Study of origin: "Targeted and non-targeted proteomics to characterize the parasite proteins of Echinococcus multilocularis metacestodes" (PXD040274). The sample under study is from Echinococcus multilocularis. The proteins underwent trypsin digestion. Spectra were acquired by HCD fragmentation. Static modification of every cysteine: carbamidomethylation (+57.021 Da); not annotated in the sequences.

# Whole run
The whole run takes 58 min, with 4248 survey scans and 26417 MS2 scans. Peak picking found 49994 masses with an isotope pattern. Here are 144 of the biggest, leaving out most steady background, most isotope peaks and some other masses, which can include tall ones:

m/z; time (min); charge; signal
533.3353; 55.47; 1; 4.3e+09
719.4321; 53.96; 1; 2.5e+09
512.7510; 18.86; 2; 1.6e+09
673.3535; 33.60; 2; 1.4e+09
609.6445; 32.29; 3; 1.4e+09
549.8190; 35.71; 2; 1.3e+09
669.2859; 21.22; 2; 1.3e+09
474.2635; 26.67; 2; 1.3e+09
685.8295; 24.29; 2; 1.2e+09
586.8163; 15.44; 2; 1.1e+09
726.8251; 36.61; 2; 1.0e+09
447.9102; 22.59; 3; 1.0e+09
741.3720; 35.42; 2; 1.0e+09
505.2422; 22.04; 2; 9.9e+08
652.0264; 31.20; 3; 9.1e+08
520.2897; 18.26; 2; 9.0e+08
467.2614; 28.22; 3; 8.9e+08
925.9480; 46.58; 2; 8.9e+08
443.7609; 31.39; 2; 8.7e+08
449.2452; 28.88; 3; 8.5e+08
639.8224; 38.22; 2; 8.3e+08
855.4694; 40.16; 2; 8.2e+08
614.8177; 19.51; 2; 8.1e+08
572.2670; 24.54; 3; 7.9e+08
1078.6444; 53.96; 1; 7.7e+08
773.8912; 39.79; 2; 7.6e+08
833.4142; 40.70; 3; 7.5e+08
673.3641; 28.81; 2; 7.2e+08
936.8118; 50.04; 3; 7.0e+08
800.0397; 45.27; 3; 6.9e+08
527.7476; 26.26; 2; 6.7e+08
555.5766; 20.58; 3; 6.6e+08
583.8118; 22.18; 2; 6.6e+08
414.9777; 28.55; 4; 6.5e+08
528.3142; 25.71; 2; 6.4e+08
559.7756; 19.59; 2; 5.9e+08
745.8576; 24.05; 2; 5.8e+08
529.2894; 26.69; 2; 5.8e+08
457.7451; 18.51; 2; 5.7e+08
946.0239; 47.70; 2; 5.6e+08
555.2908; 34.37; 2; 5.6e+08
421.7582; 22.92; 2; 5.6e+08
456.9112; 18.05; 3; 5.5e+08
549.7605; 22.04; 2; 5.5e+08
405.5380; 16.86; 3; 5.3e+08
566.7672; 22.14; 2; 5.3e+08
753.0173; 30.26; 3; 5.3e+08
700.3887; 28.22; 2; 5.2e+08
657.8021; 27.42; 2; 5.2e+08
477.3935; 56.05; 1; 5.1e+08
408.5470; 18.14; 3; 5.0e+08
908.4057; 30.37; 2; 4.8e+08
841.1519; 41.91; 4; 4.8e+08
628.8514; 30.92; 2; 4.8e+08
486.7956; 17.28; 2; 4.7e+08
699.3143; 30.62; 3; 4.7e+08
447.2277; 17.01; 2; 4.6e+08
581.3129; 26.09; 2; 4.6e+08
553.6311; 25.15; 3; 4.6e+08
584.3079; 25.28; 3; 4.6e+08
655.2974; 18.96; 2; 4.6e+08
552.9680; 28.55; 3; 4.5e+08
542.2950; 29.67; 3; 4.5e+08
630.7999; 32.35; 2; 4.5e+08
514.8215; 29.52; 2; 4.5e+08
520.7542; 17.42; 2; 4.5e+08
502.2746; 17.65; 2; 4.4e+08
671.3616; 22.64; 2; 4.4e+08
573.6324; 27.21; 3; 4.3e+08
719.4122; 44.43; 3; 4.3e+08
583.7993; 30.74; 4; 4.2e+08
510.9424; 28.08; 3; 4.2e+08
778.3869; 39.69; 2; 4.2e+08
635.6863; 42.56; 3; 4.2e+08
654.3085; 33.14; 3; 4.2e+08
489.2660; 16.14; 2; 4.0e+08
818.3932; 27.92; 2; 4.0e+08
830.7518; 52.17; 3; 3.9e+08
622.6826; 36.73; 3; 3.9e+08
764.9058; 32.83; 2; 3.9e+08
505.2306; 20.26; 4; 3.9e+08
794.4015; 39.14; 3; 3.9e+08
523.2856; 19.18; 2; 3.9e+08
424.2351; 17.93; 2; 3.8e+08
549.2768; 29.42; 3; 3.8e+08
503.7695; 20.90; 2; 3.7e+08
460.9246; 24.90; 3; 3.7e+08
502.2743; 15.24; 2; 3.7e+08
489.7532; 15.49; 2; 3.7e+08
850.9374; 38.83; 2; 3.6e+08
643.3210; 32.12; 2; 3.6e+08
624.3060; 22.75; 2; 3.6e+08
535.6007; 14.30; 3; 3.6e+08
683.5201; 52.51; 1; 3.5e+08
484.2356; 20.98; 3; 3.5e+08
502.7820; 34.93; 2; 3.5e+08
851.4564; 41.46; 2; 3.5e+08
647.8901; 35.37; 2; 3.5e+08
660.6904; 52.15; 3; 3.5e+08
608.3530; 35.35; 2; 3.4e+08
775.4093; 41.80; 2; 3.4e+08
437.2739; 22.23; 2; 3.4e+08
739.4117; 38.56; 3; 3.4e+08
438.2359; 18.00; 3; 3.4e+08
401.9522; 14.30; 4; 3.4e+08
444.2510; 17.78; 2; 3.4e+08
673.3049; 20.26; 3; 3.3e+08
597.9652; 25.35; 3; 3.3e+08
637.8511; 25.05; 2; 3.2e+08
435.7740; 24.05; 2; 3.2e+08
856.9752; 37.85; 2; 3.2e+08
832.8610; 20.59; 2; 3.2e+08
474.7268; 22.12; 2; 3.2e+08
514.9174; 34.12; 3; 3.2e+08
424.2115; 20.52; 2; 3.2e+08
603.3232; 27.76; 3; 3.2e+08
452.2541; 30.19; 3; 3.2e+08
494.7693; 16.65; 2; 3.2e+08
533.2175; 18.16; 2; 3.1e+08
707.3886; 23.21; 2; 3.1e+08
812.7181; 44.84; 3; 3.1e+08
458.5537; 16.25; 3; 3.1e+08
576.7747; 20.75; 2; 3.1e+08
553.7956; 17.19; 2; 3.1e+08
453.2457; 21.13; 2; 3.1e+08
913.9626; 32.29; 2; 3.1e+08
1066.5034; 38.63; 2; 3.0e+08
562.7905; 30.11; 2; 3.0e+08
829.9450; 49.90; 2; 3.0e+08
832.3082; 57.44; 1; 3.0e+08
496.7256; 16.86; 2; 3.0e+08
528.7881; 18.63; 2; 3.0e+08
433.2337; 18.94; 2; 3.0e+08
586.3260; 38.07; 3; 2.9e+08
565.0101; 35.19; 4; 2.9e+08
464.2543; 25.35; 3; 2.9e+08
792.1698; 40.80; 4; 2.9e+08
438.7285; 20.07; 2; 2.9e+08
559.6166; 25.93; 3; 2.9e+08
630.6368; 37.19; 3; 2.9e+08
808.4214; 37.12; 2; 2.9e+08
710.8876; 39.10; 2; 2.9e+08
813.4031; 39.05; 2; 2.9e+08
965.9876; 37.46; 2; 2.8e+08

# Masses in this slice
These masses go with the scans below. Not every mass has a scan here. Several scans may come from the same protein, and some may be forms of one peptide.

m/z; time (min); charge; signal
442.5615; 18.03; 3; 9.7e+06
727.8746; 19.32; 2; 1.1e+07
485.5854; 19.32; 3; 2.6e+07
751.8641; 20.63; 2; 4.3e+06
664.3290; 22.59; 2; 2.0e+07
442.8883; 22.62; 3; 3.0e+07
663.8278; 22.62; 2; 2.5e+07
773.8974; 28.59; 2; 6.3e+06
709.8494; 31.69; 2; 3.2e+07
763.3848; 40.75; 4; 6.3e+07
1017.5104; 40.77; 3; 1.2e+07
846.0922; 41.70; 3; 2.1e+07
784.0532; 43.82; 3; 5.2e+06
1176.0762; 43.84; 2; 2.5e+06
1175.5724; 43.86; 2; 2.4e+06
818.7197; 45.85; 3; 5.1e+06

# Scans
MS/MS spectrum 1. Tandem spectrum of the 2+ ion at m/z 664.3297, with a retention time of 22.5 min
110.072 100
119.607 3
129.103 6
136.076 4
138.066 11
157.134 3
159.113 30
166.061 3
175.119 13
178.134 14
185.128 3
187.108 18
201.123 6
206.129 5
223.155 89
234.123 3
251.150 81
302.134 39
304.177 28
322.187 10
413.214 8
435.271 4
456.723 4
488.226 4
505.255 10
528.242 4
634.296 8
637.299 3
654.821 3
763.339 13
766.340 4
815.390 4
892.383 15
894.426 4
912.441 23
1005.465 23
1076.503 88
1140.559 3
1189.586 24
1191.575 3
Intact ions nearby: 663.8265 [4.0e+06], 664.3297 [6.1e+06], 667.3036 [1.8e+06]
Fragment matches: immonium H at 110.072, a2 at 223.155, y9 at 1076.503, b2 at 251.150, b3-H2O at 304.177, y10 at 1189.586, y8 at 1005.465, y7 at 892.383, y1 at 175.119, y6 at 763.339, b3 at 322.187, y4 at 505.255, y5 at 634.296, y4-NH3 at 488.226, b4 at 435.271, internal LA-CO at 157.134, internal LA at 185.128, prec-H2O++ at 654.821
Best match: HLALEEECGIR isolated at M+1 [near certain, 99%]

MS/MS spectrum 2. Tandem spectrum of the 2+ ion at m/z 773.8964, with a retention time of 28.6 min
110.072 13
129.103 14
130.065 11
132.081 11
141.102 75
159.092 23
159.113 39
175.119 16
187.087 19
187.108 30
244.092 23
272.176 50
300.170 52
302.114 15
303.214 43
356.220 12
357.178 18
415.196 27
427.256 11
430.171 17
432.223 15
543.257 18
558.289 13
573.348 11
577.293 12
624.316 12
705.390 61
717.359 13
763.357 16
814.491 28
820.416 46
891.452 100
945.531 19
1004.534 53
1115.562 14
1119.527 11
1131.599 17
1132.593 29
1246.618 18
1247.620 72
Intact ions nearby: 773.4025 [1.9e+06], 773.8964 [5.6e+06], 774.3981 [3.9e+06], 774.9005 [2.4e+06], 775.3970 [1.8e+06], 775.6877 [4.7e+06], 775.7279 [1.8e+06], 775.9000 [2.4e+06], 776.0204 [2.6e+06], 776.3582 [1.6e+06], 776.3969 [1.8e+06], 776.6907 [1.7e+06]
Fragment matches: y8 at 891.452, y11 at 1247.620, y6 at 705.390, y9 at 1004.534, b2 at 300.170, a2 at 272.176, y7 at 820.416, y2 at 303.214, y10 at 1132.593, b3 at 415.196, immonium W at 159.092, internal DQ at 244.092, b4 at 543.257, internal DQL at 357.178, internal WDQ at 430.171, internal WD at 302.114, y1-H2O at 129.103, y10-NH3 at 1115.562, y10-NH3++ at 558.289, y12++ at 717.359, y11++ at 624.316
Best match: LWDQLADSTVDRK [near certain, 99%]

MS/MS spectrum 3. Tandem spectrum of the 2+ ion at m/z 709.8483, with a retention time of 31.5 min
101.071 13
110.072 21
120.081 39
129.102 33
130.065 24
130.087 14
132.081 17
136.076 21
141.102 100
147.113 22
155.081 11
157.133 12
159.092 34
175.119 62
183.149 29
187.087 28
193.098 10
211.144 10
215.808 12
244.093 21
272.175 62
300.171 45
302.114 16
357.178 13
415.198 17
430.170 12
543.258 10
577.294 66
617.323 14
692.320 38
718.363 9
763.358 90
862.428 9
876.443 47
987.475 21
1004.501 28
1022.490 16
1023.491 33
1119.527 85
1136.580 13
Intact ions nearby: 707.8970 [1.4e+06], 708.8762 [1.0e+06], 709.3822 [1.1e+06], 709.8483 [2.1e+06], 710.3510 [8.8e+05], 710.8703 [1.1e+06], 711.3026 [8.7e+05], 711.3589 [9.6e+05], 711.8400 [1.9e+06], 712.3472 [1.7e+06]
Compared with scan 2, the neutral mass is about 128.10 Da lighter. Shared peaks include scan 2's b2, b3 and b4. Shifted by that mass: scan 2's y2 to 175.119 (y1 here), y6 to 577.294 (y5 here), y7 to 692.320 (y6 here), y8 to 763.358 (y7 here), y9 to 876.443 (y8 here).
Fragment matches: y7 at 763.358, y10 at 1119.527, y5 at 577.294, a2 at 272.175, y1 at 175.119, y8 at 876.443, b2 at 300.171, y6 at 692.320, immonium W at 159.092, y9 at 1004.501, internal DQ at 244.093, y9-NH3 at 987.475, b3 at 415.198, internal WD at 302.114, immonium Q at 101.071, internal DQL at 357.178, internal WDQ at 430.170, b4 at 543.258
Best match: LWDQLADSTVDR [near certain, 99%]

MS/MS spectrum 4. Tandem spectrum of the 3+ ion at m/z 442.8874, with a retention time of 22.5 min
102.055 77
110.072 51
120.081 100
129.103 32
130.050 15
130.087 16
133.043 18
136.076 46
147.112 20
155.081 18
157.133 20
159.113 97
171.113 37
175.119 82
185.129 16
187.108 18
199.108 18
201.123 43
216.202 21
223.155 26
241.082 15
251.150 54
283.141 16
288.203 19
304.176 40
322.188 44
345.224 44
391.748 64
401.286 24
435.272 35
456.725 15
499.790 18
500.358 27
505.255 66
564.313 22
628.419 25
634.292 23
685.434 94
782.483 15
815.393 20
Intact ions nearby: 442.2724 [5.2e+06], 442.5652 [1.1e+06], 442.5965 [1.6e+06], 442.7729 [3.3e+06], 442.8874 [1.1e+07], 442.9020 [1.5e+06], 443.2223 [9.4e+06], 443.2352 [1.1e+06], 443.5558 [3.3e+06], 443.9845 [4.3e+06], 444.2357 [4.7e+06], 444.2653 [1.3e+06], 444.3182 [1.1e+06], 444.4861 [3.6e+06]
Fragment matches: y1 at 175.119, immonium E at 102.055, y4 at 505.255, b2 at 251.150, immonium H at 110.072, y3 at 345.224, b3 at 322.188, b3-H2O at 304.176, b4 at 435.272, a2 at 223.155, y5 at 634.292, b5 at 564.313, y2 at 288.203, immonium C(cam) at 133.043
Best match: HLALEEECGIR [near certain, 99%]

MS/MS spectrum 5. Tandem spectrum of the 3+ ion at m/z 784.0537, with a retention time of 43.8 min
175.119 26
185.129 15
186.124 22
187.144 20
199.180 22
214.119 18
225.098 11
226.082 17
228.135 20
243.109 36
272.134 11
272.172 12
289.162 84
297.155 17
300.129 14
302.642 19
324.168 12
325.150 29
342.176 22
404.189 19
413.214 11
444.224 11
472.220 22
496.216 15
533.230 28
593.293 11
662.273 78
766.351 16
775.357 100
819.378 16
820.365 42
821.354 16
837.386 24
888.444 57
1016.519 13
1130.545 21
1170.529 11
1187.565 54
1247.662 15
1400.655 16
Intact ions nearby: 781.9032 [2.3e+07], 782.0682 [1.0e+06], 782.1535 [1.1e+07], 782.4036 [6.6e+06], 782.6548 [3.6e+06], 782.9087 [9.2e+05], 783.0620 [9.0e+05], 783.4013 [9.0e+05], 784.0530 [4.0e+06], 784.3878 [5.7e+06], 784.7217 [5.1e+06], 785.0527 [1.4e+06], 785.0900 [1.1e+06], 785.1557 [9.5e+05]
Fragment matches: y6 at 775.357, y2 at 289.162, y5 at 662.273, y7 at 888.444, y10 at 1187.565, b7-NH3 at 820.365, b2 at 243.109, b3-NH3 at 325.150, y4 at 533.230, y1 at 175.119, b7 at 837.386, b4-NH3 at 472.220, internal NV-CO at 186.124, b3 at 342.176, y9 at 1130.545, internal IN at 228.135, y3 at 404.189, internal NV at 214.119, b2-NH3 at 226.082, b7-H2O at 819.378, b6 at 766.351, internal FYNA at 496.216, internal AI at 185.129, internal GNQ at 300.129, b3-H2O at 324.168, b2-H2O at 225.098, y2-NH3 at 272.134, y10-NH3 at 1170.529, internal NAIN at 413.214
Best match: QNVFYNAINVGNQLIEEDNR [near certain, 99%]

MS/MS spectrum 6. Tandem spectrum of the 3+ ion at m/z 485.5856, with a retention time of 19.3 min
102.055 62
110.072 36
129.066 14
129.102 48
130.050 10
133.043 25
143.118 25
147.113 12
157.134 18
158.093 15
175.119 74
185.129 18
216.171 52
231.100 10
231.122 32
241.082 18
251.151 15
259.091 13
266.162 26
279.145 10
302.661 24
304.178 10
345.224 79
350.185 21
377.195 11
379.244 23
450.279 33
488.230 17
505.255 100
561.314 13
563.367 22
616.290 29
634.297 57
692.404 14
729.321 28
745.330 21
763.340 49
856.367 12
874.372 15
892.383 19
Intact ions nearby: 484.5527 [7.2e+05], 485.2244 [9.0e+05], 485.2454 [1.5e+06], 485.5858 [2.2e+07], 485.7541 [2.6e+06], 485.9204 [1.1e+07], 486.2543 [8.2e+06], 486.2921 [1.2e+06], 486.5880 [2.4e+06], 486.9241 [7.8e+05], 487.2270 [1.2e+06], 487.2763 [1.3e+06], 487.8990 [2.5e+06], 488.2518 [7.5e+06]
Compared with scan 4, this peptide measures about 128.09 Da heavier. Shared peaks include scan 4's y1, y3, y4 and y5. Moved by the same mass: that scan's b2 to 379.244 (b3 here), b3 to 450.279 (b4 here), b4 to 563.367 (b5 here), b5 to 692.404 (b6 here).
Fragment matches: y4 at 505.255, y3 at 345.224, y1 at 175.119, immonium E at 102.055, y5 at 634.297, y6 at 763.340, immonium H at 110.072, b4 at 450.279, y5-H2O at 616.290, b2 at 266.162, immonium C(cam) at 133.043, b3 at 379.244, b5 at 563.367, y6-H2O at 745.330, y7 at 892.383, internal LA at 185.129, internal LA-CO at 157.134, internal EE-H2O at 241.082, y4-NH3 at 488.230, y7-H2O at 874.372, internal HL at 251.151, y1-NH3 at 158.093, b6 at 692.404, internal EE at 259.091
Best match: KHLALEEECGIR [near certain, 99%]

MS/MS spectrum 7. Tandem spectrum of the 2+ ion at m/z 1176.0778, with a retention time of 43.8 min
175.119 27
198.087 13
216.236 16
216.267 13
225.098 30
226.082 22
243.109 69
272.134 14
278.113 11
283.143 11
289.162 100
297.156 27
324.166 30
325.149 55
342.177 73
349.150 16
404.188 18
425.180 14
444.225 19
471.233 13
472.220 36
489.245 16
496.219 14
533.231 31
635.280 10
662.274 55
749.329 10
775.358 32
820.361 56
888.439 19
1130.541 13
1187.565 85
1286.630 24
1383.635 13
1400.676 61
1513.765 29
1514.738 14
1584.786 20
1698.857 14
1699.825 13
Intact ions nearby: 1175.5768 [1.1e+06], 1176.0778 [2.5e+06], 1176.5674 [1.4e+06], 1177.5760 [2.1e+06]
Fragment matches: y2 at 289.162, y10 at 1187.565, b3 at 342.177, b2 at 243.109, y12 at 1400.676, b7-NH3 at 820.361, y5 at 662.274, b3-NH3 at 325.149, b4-NH3 at 472.220, y6 at 775.358, y4 at 533.231, b3-H2O at 324.166, b2-H2O at 225.098, y13 at 1513.765, y1 at 175.119, y11 at 1286.630, b2-NH3 at 226.082, y14 at 1584.786, y7 at 888.439, y3 at 404.188, b4 at 489.245, internal YNA at 349.150, internal FYNA at 496.219, y2-NH3 at 272.134, internal FYN at 425.180, b4-H2O at 471.233, y9 at 1130.541, internal YN at 278.113, b5-NH3 at 635.280, b6-NH3 at 749.329
Best match: QNVFYNAINVGNQLIEEDNR isolated at M+1 [near certain, 98%]

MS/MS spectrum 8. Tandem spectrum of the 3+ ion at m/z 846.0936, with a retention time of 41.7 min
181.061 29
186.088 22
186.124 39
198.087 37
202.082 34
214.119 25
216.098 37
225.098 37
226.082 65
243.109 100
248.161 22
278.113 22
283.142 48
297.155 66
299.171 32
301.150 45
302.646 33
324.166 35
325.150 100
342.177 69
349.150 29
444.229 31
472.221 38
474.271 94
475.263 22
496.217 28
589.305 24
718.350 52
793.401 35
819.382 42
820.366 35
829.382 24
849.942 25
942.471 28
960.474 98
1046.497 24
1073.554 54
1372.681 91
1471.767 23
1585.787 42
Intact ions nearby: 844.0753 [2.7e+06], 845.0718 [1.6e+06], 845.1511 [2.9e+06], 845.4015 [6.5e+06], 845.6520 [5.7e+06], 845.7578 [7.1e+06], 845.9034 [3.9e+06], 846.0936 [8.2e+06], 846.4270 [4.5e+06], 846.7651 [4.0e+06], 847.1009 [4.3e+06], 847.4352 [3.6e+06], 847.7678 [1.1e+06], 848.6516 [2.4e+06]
Fragment matches: b2 at 243.109, b3-NH3 at 325.150, y8 at 960.474, y12 at 1372.681, b3 at 342.177, b2-NH3 at 226.082, y9 at 1073.554, y6 at 718.350, b7-H2O at 819.382, y14 at 1585.787, y2-H2O at 186.124, b4-NH3 at 472.221, b2-H2O at 225.098, b7-NH3 at 820.366, y14++ at 793.401, b3-H2O at 324.166, internal NAI at 299.171, internal YNA at 349.150, internal FYNA at 496.217, internal NV at 214.119, y15++ at 849.942, y7-H2O at 829.382, b9-H2O at 1046.497, y5 at 589.305, internal NA at 186.088, internal YN at 278.113
Best match: QNVFYNAINVGNQLIEEDNRGK isolated at M+1 [near certain, 99%]

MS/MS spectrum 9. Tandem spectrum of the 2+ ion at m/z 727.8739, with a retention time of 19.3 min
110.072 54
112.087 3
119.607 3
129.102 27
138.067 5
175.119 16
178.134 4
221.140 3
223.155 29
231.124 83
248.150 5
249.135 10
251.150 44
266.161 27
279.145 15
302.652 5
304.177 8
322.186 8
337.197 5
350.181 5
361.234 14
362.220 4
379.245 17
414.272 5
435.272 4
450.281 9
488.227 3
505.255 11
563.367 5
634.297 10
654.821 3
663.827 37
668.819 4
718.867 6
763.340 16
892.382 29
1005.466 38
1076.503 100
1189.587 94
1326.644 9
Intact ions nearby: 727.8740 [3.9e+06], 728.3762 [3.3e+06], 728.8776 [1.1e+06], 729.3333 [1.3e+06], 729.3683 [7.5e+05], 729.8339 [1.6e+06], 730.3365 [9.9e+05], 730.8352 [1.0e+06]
The same neutral mass as scan 6, at another charge and at about the same time. Shared peaks include scan 6's b3, b4, b5, y1, y4, y5, y6 and y7.
Fragment matches: y9 at 1076.503, y10 at 1189.587, immonium H at 110.072, internal HL at 251.150, y8 at 1005.466, y11++ at 663.827, internal HL-CO at 223.155, y7 at 892.382, b2 at 266.161, b3 at 379.245, y1 at 175.119, y6 at 763.340, b3-H2O at 361.234, y4 at 505.255, y5 at 634.297, b2-NH3 at 249.135, b4 at 450.281, y11 at 1326.644, internal HLA at 322.186, prec-H2O++ at 718.867, b2-H2O at 248.150, b5 at 563.367, internal HLAL at 435.272, b3-NH3 at 362.220, immonium R-NH3 at 112.087, y11-H2O++ at 654.821, y4-NH3 at 488.227
Best match: KHLALEEECGIR [near certain, 99%]

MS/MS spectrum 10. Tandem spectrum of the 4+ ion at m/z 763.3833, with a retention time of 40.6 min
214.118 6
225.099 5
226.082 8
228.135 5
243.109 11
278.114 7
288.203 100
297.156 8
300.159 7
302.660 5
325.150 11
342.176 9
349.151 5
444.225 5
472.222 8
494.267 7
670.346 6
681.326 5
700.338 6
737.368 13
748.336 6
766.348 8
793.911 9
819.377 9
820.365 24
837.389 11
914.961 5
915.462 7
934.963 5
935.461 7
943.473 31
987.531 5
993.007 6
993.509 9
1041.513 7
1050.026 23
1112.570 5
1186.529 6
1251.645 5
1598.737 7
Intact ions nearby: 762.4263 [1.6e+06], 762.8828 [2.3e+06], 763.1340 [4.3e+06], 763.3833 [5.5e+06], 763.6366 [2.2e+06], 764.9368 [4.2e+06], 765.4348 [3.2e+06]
Fragment matches: y2 at 288.203, y16++ at 943.473, b7-NH3 at 820.365, y18++ at 1050.026, y12++ at 737.368, b3-NH3 at 325.150, b7 at 837.389, b2 at 243.109, y17++ iso1 at 993.509, b7-H2O at 819.377, y13++ at 793.911, b3 at 342.176, b2-NH3 at 226.082, b4-NH3 at 472.222, b6 at 766.348, y16-NH3++ iso1 at 935.461, y8++ at 494.267, internal YN at 278.114, y18-NH3++ at 1041.513, y15++ iso1 at 915.462, y17++ at 993.007, b6-H2O at 748.336, internal NV at 214.118, internal IN at 228.135, y8 at 987.531, y15++ at 914.961, b2-H2O at 225.099, internal YNA at 349.151, y16-NH3++ at 934.963
Best match: QNVFYNAINVGNQLIEEDNRGKEDIR isolated at M+2 [very likely, 90%]

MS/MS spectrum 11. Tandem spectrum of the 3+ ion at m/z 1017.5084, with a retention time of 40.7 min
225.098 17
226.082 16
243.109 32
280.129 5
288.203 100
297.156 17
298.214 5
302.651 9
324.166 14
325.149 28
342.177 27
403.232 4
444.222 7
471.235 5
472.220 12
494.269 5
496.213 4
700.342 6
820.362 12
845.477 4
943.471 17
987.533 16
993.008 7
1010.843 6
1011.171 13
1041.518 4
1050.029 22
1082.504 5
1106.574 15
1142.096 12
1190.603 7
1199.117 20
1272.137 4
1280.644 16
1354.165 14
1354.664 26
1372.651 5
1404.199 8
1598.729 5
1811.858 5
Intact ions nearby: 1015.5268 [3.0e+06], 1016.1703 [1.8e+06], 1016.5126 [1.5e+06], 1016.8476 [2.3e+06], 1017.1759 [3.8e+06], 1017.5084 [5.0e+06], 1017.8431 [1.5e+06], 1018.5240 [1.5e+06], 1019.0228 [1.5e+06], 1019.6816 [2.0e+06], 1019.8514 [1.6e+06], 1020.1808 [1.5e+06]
Fragment matches: y2 at 288.203, b2 at 243.109, b3-NH3 at 325.149, b3 at 342.177, y23++ iso1 at 1354.664, y18++ at 1050.029, y21++ at 1199.117, b2-H2O at 225.098, y16++ at 943.471, y8 at 987.533, b2-NH3 at 226.082, y22++ at 1280.644, y19++ at 1106.574, b3-H2O at 324.166, y23++ at 1354.165, prec-NH3+++ at 1011.171, y20++ at 1142.096, b7-NH3 at 820.362, b4-NH3 at 472.220, y17++ at 993.008, y21-NH3++ at 1190.603, prec-H2O+++ at 1010.843, b24-NH3++ at 1372.651, b4-H2O at 471.235, y8++ at 494.269, y22-NH3++ at 1272.137, y3 at 403.232, y18-NH3++ at 1041.518
Best match: QNVFYNAINVGNQLIEEDNRGKEDIR isolated at M+2 [very likely, 90%]

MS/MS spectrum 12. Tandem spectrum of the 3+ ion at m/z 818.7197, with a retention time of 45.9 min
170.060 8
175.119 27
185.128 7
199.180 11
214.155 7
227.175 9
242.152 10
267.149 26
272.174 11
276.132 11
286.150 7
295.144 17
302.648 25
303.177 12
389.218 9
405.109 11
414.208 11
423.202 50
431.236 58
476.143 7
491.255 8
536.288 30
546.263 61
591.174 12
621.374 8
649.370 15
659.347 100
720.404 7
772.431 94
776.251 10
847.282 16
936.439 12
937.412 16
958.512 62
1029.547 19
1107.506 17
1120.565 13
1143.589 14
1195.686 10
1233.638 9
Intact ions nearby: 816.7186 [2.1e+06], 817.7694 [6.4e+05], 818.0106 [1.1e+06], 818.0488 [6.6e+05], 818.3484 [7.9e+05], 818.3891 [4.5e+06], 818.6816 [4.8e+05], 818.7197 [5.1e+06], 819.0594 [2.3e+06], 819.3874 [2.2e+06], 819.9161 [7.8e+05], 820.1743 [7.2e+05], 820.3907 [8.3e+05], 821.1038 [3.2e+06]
Fragment matches: y5 at 659.347, y6 at 772.431, y7 at 958.512, y4 at 546.263, y3 at 431.236, b3 at 423.202, b4 at 536.288, y1 at 175.119, a2 at 267.149, y8 at 1029.547, b2 at 295.144, b5 at 649.370, y9 at 1143.589, y2 at 303.177, internal FQ at 276.132, y3-NH3 at 414.208, internal DCE at 405.109, internal LI-CO at 199.180, internal QL at 242.152, internal LI at 227.175, internal FQL at 389.218, a5 at 621.374, internal IA at 185.128, internal ADCE at 476.143, y2-NH3 at 286.150, internal QL-CO at 214.155, b6 at 720.404
Best match: FFQLIADCEDANAWLLDQQR isolated at M+1 [very likely, 85%]; alternatively FFQLIADCEDAN[Deamidated]AWLLDQQR [long shot, 5%]
A deamidated peptide is hard to tell from a heavier isotope of the unmodified one.

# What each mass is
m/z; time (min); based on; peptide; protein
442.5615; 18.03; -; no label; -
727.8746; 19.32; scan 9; KHLALEEECGIR; Spectrin beta chain (A0A068YF82)
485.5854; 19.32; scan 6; KHLALEEECGIR; Spectrin beta chain (A0A068YF82)
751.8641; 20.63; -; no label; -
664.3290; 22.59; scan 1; HLALEEECGIR isolated at M+1; Spectrin beta chain (A0A068YF82)
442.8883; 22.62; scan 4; HLALEEECGIR; Spectrin beta chain (A0A068YF82)
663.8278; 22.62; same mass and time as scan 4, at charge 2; HLALEEECGIR; Spectrin beta chain (A0A068YF82)
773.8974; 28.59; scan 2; LWDQLADSTVDRK; Spectrin beta chain (A0A068YF82)
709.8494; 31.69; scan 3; LWDQLADSTVDR; Spectrin beta chain (A0A068YF82)
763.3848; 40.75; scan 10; QNVFYNAINVGNQLIEEDNRGKEDIR isolated at M+2; Spectrin beta chain (A0A068YF82)
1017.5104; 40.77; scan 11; QNVFYNAINVGNQLIEEDNRGKEDIR isolated at M+2; Spectrin beta chain (A0A068YF82)
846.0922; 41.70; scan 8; QNVFYNAINVGNQLIEEDNRGK isolated at M+1; Spectrin beta chain (A0A068YF82)
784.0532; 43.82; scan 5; QNVFYNAINVGNQLIEEDNR; Spectrin beta chain (A0A068YF82)
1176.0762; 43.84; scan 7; QNVFYNAINVGNQLIEEDNR isolated at M+1; Spectrin beta chain (A0A068YF82)
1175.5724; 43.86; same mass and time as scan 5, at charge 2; QNVFYNAINVGNQLIEEDNR; Spectrin beta chain (A0A068YF82)
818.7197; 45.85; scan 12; FFQLIADCEDANAWLLDQQR isolated at M+1; Spectrin beta chain (A0A068YF82)

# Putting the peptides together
- Scans 1, 2, 3, 4, 5, 6, 7, 8, 9, 10, 11 and 12: 8 peptides of Spectrin beta chain (EmuJ_000849000, A0A068YF82). These scans cover residues 670-707, 716-728 and 737-756 of its 2332 residues.